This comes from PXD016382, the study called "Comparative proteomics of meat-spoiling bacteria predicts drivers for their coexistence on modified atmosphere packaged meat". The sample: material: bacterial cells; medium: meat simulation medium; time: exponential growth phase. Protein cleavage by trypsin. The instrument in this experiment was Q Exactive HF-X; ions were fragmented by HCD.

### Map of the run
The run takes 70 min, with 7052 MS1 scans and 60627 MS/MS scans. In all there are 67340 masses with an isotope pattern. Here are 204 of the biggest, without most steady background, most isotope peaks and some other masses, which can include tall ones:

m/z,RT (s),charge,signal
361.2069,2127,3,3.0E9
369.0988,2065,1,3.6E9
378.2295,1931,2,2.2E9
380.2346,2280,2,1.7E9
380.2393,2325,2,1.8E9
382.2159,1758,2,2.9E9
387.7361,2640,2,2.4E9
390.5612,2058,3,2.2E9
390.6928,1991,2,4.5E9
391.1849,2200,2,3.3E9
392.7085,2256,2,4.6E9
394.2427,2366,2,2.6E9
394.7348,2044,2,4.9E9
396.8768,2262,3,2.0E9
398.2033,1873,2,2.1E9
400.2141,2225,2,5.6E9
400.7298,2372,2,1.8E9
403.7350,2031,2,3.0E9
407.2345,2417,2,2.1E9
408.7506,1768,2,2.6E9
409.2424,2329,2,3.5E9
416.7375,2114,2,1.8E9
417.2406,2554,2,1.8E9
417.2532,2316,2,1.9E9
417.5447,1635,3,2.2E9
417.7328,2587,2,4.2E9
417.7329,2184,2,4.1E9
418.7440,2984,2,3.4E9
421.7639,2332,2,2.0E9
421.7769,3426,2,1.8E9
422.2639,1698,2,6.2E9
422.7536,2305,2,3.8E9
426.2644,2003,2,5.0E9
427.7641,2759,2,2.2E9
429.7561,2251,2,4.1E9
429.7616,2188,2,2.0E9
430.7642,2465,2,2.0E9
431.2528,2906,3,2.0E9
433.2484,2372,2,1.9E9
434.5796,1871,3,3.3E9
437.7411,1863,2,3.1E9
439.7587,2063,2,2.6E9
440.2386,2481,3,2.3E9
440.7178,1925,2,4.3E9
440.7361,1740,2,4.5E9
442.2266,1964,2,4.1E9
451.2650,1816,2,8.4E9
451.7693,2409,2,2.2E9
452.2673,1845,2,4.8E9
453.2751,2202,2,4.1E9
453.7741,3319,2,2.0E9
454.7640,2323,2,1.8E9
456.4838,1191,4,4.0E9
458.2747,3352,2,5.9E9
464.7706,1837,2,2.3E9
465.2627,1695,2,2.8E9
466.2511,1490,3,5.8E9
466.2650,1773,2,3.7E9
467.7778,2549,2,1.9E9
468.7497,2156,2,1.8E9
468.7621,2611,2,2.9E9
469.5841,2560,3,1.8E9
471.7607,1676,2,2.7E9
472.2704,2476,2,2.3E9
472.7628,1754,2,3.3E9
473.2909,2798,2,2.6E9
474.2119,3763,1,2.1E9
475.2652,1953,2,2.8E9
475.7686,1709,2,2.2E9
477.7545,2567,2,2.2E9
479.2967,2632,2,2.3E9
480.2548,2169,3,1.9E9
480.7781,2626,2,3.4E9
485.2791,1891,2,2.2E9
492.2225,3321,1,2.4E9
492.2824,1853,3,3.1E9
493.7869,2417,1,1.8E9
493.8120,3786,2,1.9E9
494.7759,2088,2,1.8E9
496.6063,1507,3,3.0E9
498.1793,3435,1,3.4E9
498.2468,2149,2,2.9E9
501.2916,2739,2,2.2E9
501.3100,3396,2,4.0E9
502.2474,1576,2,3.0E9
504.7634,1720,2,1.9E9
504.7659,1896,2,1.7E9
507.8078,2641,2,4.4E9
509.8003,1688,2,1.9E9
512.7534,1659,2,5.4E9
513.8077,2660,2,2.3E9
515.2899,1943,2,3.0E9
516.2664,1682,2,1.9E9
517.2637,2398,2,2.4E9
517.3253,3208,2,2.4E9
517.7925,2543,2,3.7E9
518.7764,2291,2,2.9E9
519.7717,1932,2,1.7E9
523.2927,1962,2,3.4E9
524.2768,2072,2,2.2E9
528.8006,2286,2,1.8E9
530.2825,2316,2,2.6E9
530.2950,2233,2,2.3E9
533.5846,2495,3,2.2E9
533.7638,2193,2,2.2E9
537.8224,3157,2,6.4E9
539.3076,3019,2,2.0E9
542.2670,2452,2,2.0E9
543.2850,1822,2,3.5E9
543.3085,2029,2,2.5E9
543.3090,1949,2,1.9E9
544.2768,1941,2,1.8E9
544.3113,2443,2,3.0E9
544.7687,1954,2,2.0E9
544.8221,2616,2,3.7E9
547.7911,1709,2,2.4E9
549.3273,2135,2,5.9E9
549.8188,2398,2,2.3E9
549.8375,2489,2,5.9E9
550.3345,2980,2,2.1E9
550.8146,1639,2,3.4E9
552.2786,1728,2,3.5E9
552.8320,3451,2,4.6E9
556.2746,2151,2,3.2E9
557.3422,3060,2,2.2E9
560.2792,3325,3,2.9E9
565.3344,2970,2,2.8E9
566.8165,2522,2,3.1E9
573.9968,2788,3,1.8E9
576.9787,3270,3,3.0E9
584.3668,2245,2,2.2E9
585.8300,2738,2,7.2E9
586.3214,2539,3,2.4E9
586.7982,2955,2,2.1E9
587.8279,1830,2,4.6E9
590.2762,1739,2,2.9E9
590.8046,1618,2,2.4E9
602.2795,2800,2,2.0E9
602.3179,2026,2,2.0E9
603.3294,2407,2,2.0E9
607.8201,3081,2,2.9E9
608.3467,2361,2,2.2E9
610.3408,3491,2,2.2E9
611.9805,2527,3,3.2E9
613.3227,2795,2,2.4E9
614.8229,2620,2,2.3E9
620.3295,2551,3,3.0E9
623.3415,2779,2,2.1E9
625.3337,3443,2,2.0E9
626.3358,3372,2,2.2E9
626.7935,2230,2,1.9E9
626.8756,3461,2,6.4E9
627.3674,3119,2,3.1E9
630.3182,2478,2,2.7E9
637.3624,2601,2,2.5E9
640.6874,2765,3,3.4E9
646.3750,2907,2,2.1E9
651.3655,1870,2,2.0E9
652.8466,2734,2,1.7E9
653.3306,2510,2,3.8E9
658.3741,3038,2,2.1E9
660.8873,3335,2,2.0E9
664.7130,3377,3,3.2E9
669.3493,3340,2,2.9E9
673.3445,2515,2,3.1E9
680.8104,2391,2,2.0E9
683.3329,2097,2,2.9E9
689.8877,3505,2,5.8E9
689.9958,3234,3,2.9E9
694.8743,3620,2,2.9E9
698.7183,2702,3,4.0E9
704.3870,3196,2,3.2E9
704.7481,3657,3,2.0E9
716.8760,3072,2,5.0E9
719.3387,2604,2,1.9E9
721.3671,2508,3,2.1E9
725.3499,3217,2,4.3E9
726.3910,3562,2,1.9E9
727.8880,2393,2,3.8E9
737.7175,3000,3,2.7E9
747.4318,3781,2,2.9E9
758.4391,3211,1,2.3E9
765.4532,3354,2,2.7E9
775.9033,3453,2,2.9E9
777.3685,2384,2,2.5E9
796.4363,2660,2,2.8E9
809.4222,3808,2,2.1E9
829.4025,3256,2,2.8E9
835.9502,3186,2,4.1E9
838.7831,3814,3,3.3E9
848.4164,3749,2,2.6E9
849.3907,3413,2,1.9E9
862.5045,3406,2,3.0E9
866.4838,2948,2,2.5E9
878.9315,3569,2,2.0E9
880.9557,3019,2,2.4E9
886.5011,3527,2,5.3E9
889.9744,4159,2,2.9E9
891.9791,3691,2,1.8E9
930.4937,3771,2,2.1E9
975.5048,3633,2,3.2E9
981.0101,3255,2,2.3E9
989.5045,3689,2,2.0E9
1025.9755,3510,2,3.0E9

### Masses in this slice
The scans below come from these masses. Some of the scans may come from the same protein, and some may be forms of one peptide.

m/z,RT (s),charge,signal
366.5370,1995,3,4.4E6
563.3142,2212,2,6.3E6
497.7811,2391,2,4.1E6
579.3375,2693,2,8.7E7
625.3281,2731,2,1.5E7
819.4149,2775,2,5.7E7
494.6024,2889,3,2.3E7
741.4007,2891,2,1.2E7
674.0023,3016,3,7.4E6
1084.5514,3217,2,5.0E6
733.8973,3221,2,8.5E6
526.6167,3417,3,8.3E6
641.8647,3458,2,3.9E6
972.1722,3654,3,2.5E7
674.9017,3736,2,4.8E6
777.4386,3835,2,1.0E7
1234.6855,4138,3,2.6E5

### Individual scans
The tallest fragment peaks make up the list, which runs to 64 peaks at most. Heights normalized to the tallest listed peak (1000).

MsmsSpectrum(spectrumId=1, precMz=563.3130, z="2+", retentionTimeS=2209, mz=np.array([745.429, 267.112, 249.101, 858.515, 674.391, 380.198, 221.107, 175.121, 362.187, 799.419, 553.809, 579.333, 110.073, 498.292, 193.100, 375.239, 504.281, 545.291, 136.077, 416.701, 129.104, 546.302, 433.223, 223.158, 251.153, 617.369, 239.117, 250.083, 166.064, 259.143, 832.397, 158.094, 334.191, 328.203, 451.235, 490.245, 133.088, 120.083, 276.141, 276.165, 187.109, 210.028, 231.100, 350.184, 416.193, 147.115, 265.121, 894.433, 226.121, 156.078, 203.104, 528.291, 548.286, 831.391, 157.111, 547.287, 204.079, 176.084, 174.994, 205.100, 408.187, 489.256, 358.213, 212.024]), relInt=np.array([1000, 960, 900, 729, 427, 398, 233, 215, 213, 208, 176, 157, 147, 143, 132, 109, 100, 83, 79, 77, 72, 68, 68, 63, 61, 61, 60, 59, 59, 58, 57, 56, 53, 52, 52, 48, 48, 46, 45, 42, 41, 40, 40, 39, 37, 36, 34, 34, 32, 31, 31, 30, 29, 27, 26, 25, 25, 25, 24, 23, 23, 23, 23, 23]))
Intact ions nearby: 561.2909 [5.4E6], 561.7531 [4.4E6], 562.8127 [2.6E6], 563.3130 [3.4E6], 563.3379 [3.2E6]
Peak assignments: [(175.12, "y1"), (375.24, "y3"), (504.28, "y4"), (617.37, "y5"), (674.39, "y6"), (745.43, "y7"), (858.52, "y8"), (498.29, "y9 2+"), (267.11, "b2"), (380.20, "b3"), (451.24, "b4"), (157.11, "y1-H2O"), (158.09, "y1-NH3"), (259.14, "y2-NH3"), (358.21, "y3-NH3"), (249.10, "b2-H2O"), (362.19, "b3-H2O"), (433.22, "b4-H2O"), (490.25, "b5-H2O"), (239.12, "a2"), (553.81, "parent-H2O 2+"), (223.16, "int. HI-CO"), (251.15, "int. HI"), (110.07, "imm H")]
Top hit: EHIAGLEVTR with an M+1 precursor, 99%

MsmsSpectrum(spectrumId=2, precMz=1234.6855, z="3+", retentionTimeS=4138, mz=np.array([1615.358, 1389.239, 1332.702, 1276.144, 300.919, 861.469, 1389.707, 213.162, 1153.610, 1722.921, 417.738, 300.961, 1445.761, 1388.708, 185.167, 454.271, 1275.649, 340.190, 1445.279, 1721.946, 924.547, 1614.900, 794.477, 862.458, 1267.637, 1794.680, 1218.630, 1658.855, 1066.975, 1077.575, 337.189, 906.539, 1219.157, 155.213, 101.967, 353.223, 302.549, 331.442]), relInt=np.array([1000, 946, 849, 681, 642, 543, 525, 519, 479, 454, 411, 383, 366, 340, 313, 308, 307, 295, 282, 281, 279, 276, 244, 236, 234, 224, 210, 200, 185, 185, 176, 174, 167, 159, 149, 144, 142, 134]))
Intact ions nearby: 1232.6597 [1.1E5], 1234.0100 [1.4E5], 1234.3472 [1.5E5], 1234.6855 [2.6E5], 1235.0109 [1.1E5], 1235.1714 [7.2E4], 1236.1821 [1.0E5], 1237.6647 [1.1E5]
Peak assignments: [(1721.95, "y15"), (861.47, "y15 2+"), (1153.61, "y21 2+"), (1275.65, "y23 2+"), (1445.28, "y26 2+"), (213.16, "b2"), (924.55, "b9"), (454.27, "b5-H2O"), (906.54, "b9-H2O"), (185.17, "a2"), (340.19, "int. PEL"), (1276.14, "y23 2+ isotope")]
Top hit: VLATSPELLLLDEPTSALDPVSSHNIEETLLNLR with an M+2 precursor, 30%; alternatively VLATSPELLLLDEPTSALDPVSSHN(+0.98)IEETLLNLR with an M+1 precursor, 20%; alternatively VLATSPELLLLDEPTSALDPVSSHNIEETLLN(+0.98)LR with an M+1 precursor, 10%
The extra dalton could be deamidation or an isotope peak.

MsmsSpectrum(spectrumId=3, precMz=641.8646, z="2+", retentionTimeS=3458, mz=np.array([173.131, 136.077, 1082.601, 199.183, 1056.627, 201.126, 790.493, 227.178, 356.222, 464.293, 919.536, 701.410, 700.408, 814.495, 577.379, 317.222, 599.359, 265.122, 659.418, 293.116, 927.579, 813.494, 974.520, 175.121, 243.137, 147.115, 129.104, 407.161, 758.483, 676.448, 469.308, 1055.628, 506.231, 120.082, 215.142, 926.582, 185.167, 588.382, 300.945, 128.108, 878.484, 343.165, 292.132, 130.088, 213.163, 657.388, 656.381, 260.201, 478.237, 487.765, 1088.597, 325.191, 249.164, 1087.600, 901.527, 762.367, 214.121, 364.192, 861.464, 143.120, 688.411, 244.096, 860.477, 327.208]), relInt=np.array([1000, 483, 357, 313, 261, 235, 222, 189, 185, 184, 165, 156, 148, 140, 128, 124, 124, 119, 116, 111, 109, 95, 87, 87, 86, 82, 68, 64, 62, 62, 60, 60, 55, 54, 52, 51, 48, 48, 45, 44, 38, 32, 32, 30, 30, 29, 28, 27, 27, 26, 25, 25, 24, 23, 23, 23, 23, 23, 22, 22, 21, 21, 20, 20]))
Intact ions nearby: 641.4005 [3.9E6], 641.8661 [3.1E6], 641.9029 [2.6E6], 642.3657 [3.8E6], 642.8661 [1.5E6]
Peak assignments: [(147.12, "y1"), (260.20, "y2"), (317.22, "y3"), (464.29, "y4"), (577.38, "y5"), (676.45, "y6"), (790.49, "y7"), (919.54, "y8"), (1082.60, "y9"), (201.13, "b2"), (364.19, "b3"), (129.10, "y1-H2O"), (130.09, "y1-NH3"), (659.42, "y6-NH3"), (901.53, "y8-H2O"), (173.13, "a2"), (185.17, "int. VI-CO"), (213.16, "int. VI"), (214.12, "int. NV"), (244.10, "int. EN"), (265.12, "int. YE-CO"), (293.12, "int. YE"), (327.21, "int. NVI"), (343.17, "int. ENV"), (407.16, "int. YEN"), (506.23, "int. YENV"), (120.08, "imm F"), (136.08, "imm Y")]
Top hit: SIYENVIFGLK, 99%

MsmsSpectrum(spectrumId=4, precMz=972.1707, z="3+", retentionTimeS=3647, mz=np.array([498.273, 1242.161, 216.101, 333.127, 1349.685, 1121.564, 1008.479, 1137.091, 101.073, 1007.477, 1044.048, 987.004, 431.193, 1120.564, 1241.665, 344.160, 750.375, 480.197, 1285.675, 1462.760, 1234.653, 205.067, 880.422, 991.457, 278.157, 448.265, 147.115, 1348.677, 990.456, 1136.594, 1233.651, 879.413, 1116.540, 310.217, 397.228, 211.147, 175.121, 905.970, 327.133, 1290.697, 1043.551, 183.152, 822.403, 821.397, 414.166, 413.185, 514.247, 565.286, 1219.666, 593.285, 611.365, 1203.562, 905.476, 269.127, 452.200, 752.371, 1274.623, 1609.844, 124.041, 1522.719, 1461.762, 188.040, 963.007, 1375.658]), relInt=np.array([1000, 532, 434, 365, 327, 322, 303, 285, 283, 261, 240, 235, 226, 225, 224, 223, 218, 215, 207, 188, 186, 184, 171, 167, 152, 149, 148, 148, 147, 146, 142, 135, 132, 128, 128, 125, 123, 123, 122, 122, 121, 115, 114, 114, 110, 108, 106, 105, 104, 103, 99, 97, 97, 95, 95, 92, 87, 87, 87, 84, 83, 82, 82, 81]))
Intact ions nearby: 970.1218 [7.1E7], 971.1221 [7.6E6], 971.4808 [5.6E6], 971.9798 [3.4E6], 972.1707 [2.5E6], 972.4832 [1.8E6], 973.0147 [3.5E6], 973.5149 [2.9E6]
Peak assignments: none made
Top hit: unassigned

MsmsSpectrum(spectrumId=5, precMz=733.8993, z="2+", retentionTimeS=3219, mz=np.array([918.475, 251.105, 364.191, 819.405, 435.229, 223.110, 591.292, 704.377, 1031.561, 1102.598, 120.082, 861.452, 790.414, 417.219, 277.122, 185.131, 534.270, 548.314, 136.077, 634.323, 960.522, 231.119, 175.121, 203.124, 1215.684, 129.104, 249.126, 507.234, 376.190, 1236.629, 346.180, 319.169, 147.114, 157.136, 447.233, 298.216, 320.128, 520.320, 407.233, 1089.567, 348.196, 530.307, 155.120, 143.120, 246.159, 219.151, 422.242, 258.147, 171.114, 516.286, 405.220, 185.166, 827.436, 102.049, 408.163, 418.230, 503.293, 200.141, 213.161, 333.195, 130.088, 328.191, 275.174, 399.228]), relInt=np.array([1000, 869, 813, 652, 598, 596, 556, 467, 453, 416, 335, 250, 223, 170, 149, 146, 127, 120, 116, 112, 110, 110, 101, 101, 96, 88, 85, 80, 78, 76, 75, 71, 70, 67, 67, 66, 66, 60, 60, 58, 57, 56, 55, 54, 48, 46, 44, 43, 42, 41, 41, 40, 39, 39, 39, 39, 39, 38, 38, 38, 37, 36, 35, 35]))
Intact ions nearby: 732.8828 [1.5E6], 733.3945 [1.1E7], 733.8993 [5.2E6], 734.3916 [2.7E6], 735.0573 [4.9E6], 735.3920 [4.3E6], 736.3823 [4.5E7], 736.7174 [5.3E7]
Peak assignments: [(175.12, "y1"), (246.16, "y2"), (333.20, "y3"), (447.23, "y4"), (534.27, "y5"), (591.29, "y6"), (704.38, "y7"), (819.41, "y8"), (918.48, "y9"), (1031.56, "y10"), (516.29, "y10 2+"), (1102.60, "y11"), (1215.68, "y12"), (251.11, "b2"), (364.19, "b3"), (435.23, "b4"), (548.31, "b5"), (346.18, "b3-H2O"), (417.22, "b4-H2O"), (530.31, "b5-H2O"), (223.11, "a2"), (407.23, "a4"), (520.32, "a5"), (143.12, "int. LG-CO"), (157.14, "int. LA-CO"), (171.11, "int. LG"), (185.13, "int. LA"), (185.17, "int. IV-CO"), (213.16, "int. IV"), (258.15, "int. LGS"), (298.22, "int. LAI"), (328.19, "int. IVD"), (348.20, "int. YLA"), (399.23, "int. AIVD"), (136.08, "imm Y")]
Top hit: SYLAIVDLGSNSAR with an M+1 precursor, 99%

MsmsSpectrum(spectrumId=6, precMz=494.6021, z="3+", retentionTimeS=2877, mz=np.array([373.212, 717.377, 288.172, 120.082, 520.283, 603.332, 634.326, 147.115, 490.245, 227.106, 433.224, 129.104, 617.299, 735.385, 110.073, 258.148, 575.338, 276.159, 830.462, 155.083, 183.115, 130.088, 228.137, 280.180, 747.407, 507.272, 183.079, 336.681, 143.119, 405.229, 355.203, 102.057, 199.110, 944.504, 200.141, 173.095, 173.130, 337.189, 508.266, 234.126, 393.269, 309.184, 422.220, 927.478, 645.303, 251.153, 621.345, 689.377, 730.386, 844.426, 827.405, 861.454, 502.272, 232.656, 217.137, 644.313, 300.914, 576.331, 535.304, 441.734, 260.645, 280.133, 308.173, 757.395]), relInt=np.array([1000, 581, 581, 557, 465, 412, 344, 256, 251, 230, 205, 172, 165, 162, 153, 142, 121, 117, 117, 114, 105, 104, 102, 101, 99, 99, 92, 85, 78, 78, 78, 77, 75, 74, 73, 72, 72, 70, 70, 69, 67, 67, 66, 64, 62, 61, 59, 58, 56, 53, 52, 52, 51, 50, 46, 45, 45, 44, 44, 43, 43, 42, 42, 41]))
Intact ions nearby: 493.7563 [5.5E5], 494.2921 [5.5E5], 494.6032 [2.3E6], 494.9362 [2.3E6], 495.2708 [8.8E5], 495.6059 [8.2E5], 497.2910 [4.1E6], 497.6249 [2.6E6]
Peak assignments: [(147.12, "y1"), (276.16, "y2"), (373.21, "y3"), (520.28, "y4"), (260.65, "y4 2+"), (634.33, "y5"), (747.41, "y6"), (861.45, "y7"), (621.35, "b6"), (735.39, "b7"), (129.10, "y1-H2O"), (130.09, "y1-NH3"), (258.15, "y2-H2O"), (355.20, "y3-H2O"), (502.27, "y4-H2O"), (617.30, "y5-NH3"), (730.39, "y6-NH3"), (844.43, "y7-NH3"), (183.08, "b2-H2O"), (433.22, "b4-H2O"), (490.25, "b5-H2O"), (603.33, "b6-H2O"), (717.38, "b7-H2O"), (830.46, "b8-H2O"), (944.50, "b9-H2O"), (102.06, "a1"), (173.10, "a2"), (199.11, "int. PE-CO"), (200.14, "int. IN-CO"), (227.11, "int. PE"), (228.14, "int. IN"), (251.15, "int. LH"), (308.17, "int. LHG"), (422.22, "int. HGIN"), (110.07, "imm H"), (120.08, "imm F")]
Top hit: EALHGINLNFPEK, 99%

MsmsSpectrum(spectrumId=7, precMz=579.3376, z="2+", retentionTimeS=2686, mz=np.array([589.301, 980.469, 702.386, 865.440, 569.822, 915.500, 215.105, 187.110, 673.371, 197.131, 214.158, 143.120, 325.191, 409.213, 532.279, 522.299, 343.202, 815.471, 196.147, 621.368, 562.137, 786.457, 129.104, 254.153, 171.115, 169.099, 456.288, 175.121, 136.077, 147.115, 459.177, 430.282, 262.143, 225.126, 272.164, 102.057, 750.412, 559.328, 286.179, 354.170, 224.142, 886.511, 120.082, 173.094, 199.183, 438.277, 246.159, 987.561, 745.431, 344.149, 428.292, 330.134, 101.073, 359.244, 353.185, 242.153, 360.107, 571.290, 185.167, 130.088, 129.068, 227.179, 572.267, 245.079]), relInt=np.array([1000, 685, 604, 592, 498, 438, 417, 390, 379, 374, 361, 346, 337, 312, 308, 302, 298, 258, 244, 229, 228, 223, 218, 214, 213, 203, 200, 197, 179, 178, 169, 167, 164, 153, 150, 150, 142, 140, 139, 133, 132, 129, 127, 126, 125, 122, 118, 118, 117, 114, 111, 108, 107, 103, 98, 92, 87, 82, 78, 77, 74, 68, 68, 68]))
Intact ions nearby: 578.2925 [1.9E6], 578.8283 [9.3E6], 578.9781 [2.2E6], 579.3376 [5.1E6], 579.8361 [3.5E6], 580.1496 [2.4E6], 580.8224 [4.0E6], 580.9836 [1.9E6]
Peak assignments: [(147.12, "y1"), (532.28, "y6"), (589.30, "y7"), (702.39, "y8"), (815.47, "y9"), (886.51, "y10"), (987.56, "y11"), (171.12, "b2"), (272.16, "b3"), (343.20, "b4"), (456.29, "b5"), (129.10, "y1-H2O"), (130.09, "y1-NH3"), (187.11, "y2-NH3"), (571.29, "y7-H2O"), (254.15, "b3-H2O"), (325.19, "b4-H2O"), (438.28, "b5-H2O"), (143.12, "a2"), (428.29, "a5"), (286.18, "int. ITA")]
Top hit: GITALIGPSGSGK, 99%
Further peaks fit a co-eluting peptide: QIELNEALAR (2+, m/z 578.83): y1 175.12, b2 242.15, y2 246.16, y3 359.24, y4 430.28, y5 559.33, y6 673.37, y7 786.46, y8 915.50

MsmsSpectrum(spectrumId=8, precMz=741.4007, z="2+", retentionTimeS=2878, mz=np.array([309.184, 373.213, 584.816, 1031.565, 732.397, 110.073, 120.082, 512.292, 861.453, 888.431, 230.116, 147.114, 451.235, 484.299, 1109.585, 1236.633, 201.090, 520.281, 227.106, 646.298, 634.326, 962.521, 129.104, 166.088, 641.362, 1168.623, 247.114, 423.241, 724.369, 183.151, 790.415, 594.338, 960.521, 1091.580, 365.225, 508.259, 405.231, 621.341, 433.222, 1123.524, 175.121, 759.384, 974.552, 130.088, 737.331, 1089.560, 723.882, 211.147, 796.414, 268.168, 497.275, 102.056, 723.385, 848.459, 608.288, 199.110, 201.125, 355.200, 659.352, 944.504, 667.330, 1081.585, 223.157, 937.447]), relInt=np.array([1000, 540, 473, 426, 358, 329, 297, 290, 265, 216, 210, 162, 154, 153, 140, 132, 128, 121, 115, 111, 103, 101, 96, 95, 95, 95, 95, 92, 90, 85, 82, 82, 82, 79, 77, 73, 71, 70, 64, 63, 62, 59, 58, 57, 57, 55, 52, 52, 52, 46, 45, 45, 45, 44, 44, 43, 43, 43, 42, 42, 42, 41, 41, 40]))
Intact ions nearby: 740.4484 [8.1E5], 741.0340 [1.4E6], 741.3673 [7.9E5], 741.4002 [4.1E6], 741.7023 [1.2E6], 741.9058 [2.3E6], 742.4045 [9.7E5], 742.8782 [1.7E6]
The same neutral mass as scan 6, in a different charge state and at about the same time. Shared peaks include that scan's b6, y1, y3, y4, y5 and y7.
Peak assignments: [(147.11, "y1"), (373.21, "y3"), (520.28, "y4"), (634.33, "y5"), (861.45, "y7"), (1031.57, "y9"), (1168.62, "y10"), (584.82, "y10 2+"), (641.36, "y11 2+"), (201.09, "b2"), (451.24, "b4"), (508.26, "b5"), (621.34, "b6"), (962.52, "b9"), (1109.59, "b10"), (129.10, "y1-H2O"), (130.09, "y1-NH3"), (355.20, "y3-H2O"), (433.22, "b4-H2O"), (944.50, "b9-H2O"), (1091.58, "b10-H2O"), (102.06, "a1"), (423.24, "a4"), (1081.59, "a10"), (732.40, "parent-H2O 2+"), (199.11, "int. PE-CO"), (227.11, "int. PE"), (110.07, "imm H"), (120.08, "imm F")]
Top hit: EALHGINLNFPEK, 99%
Further peaks fit a co-eluting peptide: VM(+15.99)FEVAGVSEATAR (2+, m/z 741.88): y1 175.12, b2 247.11, y8 790.42, y10 960.52, y11 1089.56, y12 1236.63

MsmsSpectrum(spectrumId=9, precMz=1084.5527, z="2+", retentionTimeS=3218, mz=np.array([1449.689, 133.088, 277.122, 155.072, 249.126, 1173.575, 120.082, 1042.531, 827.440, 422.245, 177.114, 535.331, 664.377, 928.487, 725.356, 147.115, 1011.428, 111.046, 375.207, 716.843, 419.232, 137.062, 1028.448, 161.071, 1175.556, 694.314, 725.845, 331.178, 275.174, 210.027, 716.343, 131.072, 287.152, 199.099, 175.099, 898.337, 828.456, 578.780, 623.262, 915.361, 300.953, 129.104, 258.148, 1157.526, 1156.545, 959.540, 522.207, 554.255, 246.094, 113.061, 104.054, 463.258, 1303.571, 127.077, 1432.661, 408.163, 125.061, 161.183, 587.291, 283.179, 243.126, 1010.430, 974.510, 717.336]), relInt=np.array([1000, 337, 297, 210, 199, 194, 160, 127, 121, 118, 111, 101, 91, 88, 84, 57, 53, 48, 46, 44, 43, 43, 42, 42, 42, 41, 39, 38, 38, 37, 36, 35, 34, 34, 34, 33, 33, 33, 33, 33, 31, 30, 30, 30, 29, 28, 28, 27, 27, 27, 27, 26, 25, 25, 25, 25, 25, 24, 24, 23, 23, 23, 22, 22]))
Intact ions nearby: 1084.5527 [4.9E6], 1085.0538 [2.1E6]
Peak assignments: none made
Top hit: no reliable match

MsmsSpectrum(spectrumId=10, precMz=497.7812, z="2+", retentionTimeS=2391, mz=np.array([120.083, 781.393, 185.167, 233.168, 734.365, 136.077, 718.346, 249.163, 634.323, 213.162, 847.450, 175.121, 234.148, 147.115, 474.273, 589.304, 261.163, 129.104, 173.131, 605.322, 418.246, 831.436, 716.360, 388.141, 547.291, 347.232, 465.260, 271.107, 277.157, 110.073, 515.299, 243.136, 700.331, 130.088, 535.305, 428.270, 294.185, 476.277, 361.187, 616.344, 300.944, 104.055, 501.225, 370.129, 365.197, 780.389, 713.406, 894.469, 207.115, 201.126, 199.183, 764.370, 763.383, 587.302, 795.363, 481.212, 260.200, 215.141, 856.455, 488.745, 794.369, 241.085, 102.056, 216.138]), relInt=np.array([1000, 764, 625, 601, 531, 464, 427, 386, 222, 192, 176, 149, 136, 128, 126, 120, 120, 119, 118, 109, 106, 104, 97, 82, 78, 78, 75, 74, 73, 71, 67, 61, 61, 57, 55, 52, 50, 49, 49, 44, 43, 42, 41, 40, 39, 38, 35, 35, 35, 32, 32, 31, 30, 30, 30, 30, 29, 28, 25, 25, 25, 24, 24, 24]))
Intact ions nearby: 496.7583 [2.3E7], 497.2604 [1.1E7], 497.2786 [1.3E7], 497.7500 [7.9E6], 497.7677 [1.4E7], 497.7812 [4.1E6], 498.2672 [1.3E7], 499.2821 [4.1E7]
Peak assignments: [(175.12, "y1"), (418.25, "y4"), (547.29, "y5"), (634.32, "y6"), (781.39, "y7"), (213.16, "b2"), (763.38, "y7-H2O"), (764.37, "y7-NH3"), (185.17, "a2"), (102.06, "imm E"), (120.08, "imm F")]
Top hit: VIFSESGVR with an M+1 precursor, 99%

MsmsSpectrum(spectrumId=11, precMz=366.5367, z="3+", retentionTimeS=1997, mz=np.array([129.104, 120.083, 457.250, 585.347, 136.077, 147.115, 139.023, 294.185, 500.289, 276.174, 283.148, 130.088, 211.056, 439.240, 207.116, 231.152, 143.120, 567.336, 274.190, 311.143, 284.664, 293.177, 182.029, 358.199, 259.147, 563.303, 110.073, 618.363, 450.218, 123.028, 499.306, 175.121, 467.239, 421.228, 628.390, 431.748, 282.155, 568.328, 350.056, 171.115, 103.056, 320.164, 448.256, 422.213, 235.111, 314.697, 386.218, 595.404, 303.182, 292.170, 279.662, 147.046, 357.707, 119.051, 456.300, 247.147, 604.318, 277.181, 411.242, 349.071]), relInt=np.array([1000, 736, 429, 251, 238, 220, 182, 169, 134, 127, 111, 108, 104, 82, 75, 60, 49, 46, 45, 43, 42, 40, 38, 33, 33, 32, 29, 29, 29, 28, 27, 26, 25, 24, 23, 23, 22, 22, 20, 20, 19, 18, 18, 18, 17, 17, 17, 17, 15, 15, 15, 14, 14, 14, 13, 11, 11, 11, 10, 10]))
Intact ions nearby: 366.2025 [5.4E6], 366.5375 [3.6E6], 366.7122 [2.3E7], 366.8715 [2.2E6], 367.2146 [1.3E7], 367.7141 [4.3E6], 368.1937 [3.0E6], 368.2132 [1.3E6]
Peak assignments: [(175.12, "y1"), (274.19, "y2"), (500.29, "y4"), (628.39, "y5"), (314.70, "y5 2+"), (431.75, "y7 2+"), (235.11, "b2"), (207.12, "a2"), (120.08, "imm F"), (136.08, "imm Y")]
Top hit: YASFKPEVR with an M+1 precursor, 55%

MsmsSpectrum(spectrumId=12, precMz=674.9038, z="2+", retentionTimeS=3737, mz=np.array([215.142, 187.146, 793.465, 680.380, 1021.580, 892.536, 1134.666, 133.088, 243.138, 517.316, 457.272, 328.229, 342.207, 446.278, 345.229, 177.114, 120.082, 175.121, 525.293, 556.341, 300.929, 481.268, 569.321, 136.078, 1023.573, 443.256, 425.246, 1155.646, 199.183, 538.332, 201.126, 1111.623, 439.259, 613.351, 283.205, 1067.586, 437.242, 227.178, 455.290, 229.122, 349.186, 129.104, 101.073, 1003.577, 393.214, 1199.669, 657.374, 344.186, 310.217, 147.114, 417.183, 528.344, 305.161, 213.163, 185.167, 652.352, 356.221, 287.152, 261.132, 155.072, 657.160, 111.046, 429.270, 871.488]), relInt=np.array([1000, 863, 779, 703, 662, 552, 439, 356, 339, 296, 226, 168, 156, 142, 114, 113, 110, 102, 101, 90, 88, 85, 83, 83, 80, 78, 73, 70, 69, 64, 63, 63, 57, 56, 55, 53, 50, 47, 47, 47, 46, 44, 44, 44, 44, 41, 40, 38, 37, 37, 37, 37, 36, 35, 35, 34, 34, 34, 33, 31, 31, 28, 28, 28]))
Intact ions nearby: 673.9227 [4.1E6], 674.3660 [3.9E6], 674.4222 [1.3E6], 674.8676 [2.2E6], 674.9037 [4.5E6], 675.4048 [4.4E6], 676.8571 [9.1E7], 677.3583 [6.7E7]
Peak assignments: [(175.12, "y1"), (345.23, "y3"), (446.28, "y4"), (517.32, "y5"), (680.38, "y6"), (793.47, "y7"), (892.54, "y8"), (1021.58, "y9"), (1134.67, "y10"), (215.14, "b2"), (328.23, "b3"), (457.27, "b4"), (556.34, "b5"), (1003.58, "y9-H2O"), (310.22, "b3-H2O"), (439.26, "b4-H2O"), (538.33, "b5-H2O"), (187.15, "a2"), (528.34, "a5"), (185.17, "int. VL-CO"), (199.18, "int. LI-CO"), (201.13, "int. EV-CO"), (213.16, "int. VL"), (227.18, "int. LI"), (229.12, "int. EV"), (243.14, "int. IE"), (342.21, "int. IEV"), (356.22, "int. LIE"), (455.29, "int. LIEV"), (136.08, "imm Y")]
Top hit: TLIEVLYATGLR, 99%

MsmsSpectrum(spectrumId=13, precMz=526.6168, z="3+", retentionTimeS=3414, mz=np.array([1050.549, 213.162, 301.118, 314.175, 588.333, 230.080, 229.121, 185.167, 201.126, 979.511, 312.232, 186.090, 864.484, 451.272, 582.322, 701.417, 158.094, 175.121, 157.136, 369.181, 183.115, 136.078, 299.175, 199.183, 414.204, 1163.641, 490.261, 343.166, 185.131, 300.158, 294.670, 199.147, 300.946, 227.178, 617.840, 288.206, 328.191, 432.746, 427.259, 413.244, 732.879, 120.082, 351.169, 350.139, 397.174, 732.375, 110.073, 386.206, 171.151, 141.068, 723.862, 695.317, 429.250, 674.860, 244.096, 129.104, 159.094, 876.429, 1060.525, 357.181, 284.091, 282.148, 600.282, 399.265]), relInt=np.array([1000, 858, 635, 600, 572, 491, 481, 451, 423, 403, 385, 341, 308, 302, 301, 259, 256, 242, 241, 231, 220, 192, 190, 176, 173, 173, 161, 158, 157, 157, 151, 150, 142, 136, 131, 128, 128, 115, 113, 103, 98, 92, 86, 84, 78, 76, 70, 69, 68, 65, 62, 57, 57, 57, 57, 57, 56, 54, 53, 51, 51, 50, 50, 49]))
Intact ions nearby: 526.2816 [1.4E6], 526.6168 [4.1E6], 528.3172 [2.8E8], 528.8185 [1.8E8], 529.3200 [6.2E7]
Peak assignments: [(175.12, "y1"), (288.21, "y2"), (451.27, "y3"), (588.33, "y4"), (294.67, "y4 2+"), (701.42, "y5"), (864.48, "y6"), (432.75, "y6 2+"), (979.51, "y7"), (490.26, "y7 2+"), (1050.55, "y8"), (1163.64, "y9"), (582.32, "y9 2+"), (617.84, "y10 2+"), (674.86, "y11 2+"), (732.38, "y12 2+"), (229.12, "b2"), (343.17, "b3"), (414.20, "b4"), (158.09, "y1-NH3"), (723.86, "y12-NH3 2+"), (397.17, "b4-NH3"), (201.13, "a2"), (386.21, "a4"), (157.14, "int. AI-CO"), (185.13, "int. AI"), (186.09, "int. NA"), (230.08, "int. DN"), (299.18, "int. NAI"), (300.16, "int. IAD"), (301.12, "int. DNA"), (350.14, "int. ADY"), (110.07, "imm H"), (136.08, "imm Y"), (732.88, "y12 2+ isotope")]
Top hit: IDNAIADYLHYIR with an M+1 precursor, 99%

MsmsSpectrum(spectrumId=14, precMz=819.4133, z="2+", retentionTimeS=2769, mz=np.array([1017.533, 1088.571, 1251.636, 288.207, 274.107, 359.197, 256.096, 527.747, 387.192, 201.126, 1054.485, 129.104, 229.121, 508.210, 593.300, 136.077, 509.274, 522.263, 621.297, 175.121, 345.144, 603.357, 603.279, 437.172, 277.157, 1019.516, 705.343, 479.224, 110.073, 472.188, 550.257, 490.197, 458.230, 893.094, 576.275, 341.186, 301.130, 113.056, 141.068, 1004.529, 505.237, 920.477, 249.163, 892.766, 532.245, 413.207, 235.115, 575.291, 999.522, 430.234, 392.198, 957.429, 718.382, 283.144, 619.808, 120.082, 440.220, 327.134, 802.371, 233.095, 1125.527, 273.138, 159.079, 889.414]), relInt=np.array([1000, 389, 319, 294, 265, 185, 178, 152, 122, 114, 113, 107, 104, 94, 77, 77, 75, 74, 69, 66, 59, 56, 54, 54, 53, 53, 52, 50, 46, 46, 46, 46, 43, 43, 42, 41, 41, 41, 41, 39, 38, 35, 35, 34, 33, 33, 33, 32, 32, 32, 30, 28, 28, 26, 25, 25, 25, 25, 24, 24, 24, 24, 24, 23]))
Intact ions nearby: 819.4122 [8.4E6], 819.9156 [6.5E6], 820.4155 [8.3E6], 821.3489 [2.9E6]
Peak assignments: [(175.12, "y1"), (288.21, "y2"), (603.36, "y5"), (718.38, "y6"), (920.48, "y8"), (1017.53, "y9"), (509.27, "y9 2+"), (1088.57, "y10"), (1251.64, "y11"), (159.08, "b2"), (274.11, "b3"), (387.19, "b4"), (550.26, "b5"), (621.30, "b6"), (999.52, "y9-H2O"), (141.07, "b2-H2O"), (256.10, "b3-H2O"), (532.25, "b5-H2O"), (603.28, "b6-H2O"), (359.20, "a4"), (522.26, "a5"), (593.30, "a6"), (201.13, "int. TV"), (229.12, "int. DI"), (249.16, "int. IY-CO"), (277.16, "int. IY"), (136.08, "imm Y")]
Top hit: GTDIYAPTTDTVDLR, 99%

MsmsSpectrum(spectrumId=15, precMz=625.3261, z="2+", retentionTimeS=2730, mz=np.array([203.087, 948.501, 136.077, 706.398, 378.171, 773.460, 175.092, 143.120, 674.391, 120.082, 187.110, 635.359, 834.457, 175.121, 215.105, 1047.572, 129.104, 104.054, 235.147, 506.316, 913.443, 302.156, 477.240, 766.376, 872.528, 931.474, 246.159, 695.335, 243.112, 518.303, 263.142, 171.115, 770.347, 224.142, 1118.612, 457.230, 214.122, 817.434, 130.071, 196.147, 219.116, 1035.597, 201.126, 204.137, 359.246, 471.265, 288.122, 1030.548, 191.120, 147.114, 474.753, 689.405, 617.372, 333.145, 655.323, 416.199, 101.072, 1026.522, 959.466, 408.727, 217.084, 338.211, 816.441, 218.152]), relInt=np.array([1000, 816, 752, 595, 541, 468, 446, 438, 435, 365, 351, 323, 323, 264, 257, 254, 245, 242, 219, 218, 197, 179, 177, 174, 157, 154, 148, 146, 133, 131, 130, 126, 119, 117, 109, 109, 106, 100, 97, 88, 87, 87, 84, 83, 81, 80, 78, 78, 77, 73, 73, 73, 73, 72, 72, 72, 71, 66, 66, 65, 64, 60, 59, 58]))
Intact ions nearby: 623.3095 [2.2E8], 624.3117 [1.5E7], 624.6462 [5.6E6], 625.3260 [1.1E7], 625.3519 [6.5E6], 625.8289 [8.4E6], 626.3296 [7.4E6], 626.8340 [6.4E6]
Peak assignments: [(175.12, "y1"), (246.16, "y2"), (359.25, "y3"), (506.32, "y4"), (635.36, "y5"), (706.40, "y6"), (834.46, "y7"), (948.50, "y8"), (474.75, "y8 2+"), (1047.57, "y9"), (1118.61, "y10"), (203.09, "b2"), (302.16, "b3"), (416.20, "b4"), (816.44, "y7-H2O"), (817.43, "y7-NH3"), (408.73, "y7-H2O 2+"), (931.47, "y8-NH3"), (1030.55, "y9-NH3"), (175.09, "a2"), (143.12, "int. AV-CO"), (171.12, "int. AV"), (214.12, "int. VN"), (243.11, "int. NQ"), (101.07, "imm Q"), (104.05, "imm M"), (120.08, "imm F")]
Top hit: MAVNQAEFLAR, 90%
Further peaks fit a co-eluting peptide: DVYVVGVTNVGK (2+, m/z 625.35): y1 147.11, y2 204.14, b2 215.11, b3 378.17, b4 477.24, y5 518.30, y6 617.37, y7 674.39, y8 773.46, y9 872.53, y10 1035.60

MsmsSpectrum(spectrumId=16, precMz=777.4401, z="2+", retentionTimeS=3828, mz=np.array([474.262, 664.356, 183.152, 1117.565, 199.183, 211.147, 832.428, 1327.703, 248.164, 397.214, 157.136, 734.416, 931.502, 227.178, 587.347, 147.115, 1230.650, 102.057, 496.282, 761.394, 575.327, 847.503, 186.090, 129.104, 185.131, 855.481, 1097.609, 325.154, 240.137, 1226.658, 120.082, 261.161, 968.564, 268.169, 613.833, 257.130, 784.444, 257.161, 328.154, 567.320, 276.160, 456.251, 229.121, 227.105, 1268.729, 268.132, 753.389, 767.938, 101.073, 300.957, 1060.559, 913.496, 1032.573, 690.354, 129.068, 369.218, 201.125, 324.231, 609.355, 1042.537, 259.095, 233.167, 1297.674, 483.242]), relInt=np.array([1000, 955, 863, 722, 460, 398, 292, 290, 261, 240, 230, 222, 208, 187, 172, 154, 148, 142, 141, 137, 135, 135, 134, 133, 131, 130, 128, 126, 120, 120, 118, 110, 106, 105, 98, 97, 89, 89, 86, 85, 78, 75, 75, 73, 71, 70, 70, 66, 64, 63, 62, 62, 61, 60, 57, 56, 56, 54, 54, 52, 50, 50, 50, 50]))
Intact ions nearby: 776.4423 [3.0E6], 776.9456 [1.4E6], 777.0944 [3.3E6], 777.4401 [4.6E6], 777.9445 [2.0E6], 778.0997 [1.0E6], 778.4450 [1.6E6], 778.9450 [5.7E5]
Peak assignments: [(147.12, "y1"), (276.16, "y2"), (575.33, "y4"), (690.35, "y5"), (761.39, "y6"), (832.43, "y7"), (931.50, "y8"), (1117.57, "y10"), (1230.65, "y11"), (1327.70, "y12"), (664.36, "y12 2+"), (227.18, "b2"), (324.23, "b3"), (129.10, "y1-H2O"), (913.50, "y8-H2O"), (1042.54, "y9-H2O"), (199.18, "a2"), (268.17, "int. PIG"), (397.21, "int. PIGE"), (496.28, "int. PIGEV"), (567.32, "int. PIGEVA"), (102.06, "imm E")]
Top hit: IIPIGEVAADWLEK, 99%
Further peaks fit a co-eluting peptide: AITTLHFALEEAGQLFIPETK (3+, m/z 777.10): b2 185.13, y2 248.16, y4 474.26, y5 587.35, y6 734.42, b7 784.44, y7 847.50, b8 855.48, b9 968.56, b10 1097.61, b11 1226.66

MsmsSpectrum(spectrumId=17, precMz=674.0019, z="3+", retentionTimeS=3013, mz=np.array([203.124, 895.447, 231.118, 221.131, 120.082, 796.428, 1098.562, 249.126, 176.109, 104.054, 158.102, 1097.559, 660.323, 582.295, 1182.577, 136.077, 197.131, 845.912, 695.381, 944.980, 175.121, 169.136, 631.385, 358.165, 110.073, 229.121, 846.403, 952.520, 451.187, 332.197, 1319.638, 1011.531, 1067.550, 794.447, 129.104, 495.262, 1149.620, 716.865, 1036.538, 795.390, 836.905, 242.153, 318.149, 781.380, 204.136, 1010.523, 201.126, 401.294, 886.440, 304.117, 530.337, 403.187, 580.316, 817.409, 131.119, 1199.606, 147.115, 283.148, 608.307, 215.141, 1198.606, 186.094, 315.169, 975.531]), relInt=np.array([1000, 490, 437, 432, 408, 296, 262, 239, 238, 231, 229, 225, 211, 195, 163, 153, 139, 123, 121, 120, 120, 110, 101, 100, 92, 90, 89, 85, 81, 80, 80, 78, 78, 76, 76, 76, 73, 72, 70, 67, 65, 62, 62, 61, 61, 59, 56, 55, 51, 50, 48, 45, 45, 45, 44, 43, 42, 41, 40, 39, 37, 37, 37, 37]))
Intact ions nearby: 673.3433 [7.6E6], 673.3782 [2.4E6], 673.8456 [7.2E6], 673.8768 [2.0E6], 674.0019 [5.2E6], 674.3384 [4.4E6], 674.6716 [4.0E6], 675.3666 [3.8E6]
Peak assignments: [(175.12, "y1"), (401.29, "y3"), (530.34, "y4"), (631.39, "y5"), (794.45, "y6"), (952.52, "y8"), (1067.55, "y9"), (1182.58, "y10"), (1319.64, "y11"), (660.32, "y11 2+"), (716.87, "y12 2+"), (781.38, "y13 2+"), (845.91, "y14 2+"), (895.45, "y15 2+"), (944.98, "y16 2+"), (231.12, "b2"), (836.91, "y14-H2O 2+"), (886.44, "y15-H2O 2+"), (203.12, "a2"), (201.13, "int. VE-CO"), (229.12, "int. VE"), (358.17, "int. VEE"), (104.05, "imm M"), (110.07, "imm H"), (136.08, "imm Y")]
Top hit: MVVEELHDDGTYTELIR, 99%
Further peaks fit a co-eluting peptide: FTSDVTLSYQGK (2+, m/z 673.34): y1 147.12, y2 204.14, b2 249.13, y3 332.20, b4 451.19, y4 495.26, y5 582.30, y6 695.38, y7 796.43, y9 1010.52, y10 1097.56, y11 1198.61

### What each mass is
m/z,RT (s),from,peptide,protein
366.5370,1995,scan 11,YASFKPEVR with an M+1 precursor (uncertain),"Exopolyphosphatase (A0AB35FYE3), if the peptide is right"
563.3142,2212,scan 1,EHIAGLEVTR with an M+1 precursor,Exopolyphosphatase (A0AB35FYE3)
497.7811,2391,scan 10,VIFSESGVR with an M+1 precursor,Exopolyphosphatase (A0AB35FYE3)
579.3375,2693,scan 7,GITALIGPSGSGK,Phosphate transport ATP-binding protein PstB (TC 3.A.1.7.1) (A0ABM9V2G9)
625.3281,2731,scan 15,MAVNQAEFLAR,Exopolyphosphatase (A0AB35FYE3)
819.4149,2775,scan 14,GTDIYAPTTDTVDLR,Phosphate transport ATP-binding protein PstB (TC 3.A.1.7.1) (A0ABM9V2G9)
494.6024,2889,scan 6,EALHGINLNFPEK,Phosphate transport ATP-binding protein PstB (TC 3.A.1.7.1) (A0ABM9V2G9)
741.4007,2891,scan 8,EALHGINLNFPEK,Phosphate transport ATP-binding protein PstB (TC 3.A.1.7.1) (A0ABM9V2G9)
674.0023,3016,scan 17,MVVEELHDDGTYTELIR,Exopolyphosphatase (A0AB35FYE3)
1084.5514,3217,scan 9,unlabelled,-
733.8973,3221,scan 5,SYLAIVDLGSNSAR with an M+1 precursor,Exopolyphosphatase (A0AB35FYE3)
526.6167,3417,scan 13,IDNAIADYLHYIR with an M+1 precursor,xerD
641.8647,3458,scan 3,SIYENVIFGLK,Phosphate transport ATP-binding protein PstB (TC 3.A.1.7.1) (A0ABM9V2G9)
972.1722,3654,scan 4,unlabelled,-
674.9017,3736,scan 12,TLIEVLYATGLR,xerD
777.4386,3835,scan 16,IIPIGEVAADWLEK,xerD
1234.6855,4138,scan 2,VLATSPELLLLDEPTSALDPVSSHNIEETLLNLR with an M+2 precursor (only a guess),"Phosphate transport ATP-binding protein PstB (TC 3.A.1.7.1) (A0ABM9V2G9), if the peptide is right"

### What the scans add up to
- Scans 1, 5, 10, 15 and 17: 5 peptides of Exopolyphosphatase (KII88_02740, A0AB35FYE3). These scans cover residues 2-32, 85-95, 254-263 and 286-294 of its 306 residues. Scan 11 may belong here too.
- Scans 3, 6, 7, 8 and 14: 4 peptides of Phosphate transport ATP-binding protein PstB (TC 3.A.1.7.1) (C122C_0464, A0ABM9V2G9). These scans cover residues 23-48, 75-89 and 105-115 of its 256 residues. Scan 2 may belong here too.
- Scans 12, 13 and 16: 3 peptides of Tyrosine recombinase XerD (xerD, A0AB35G0C1). These scans cover residues 5-17, 138-149 and 179-192 of its 298 residues.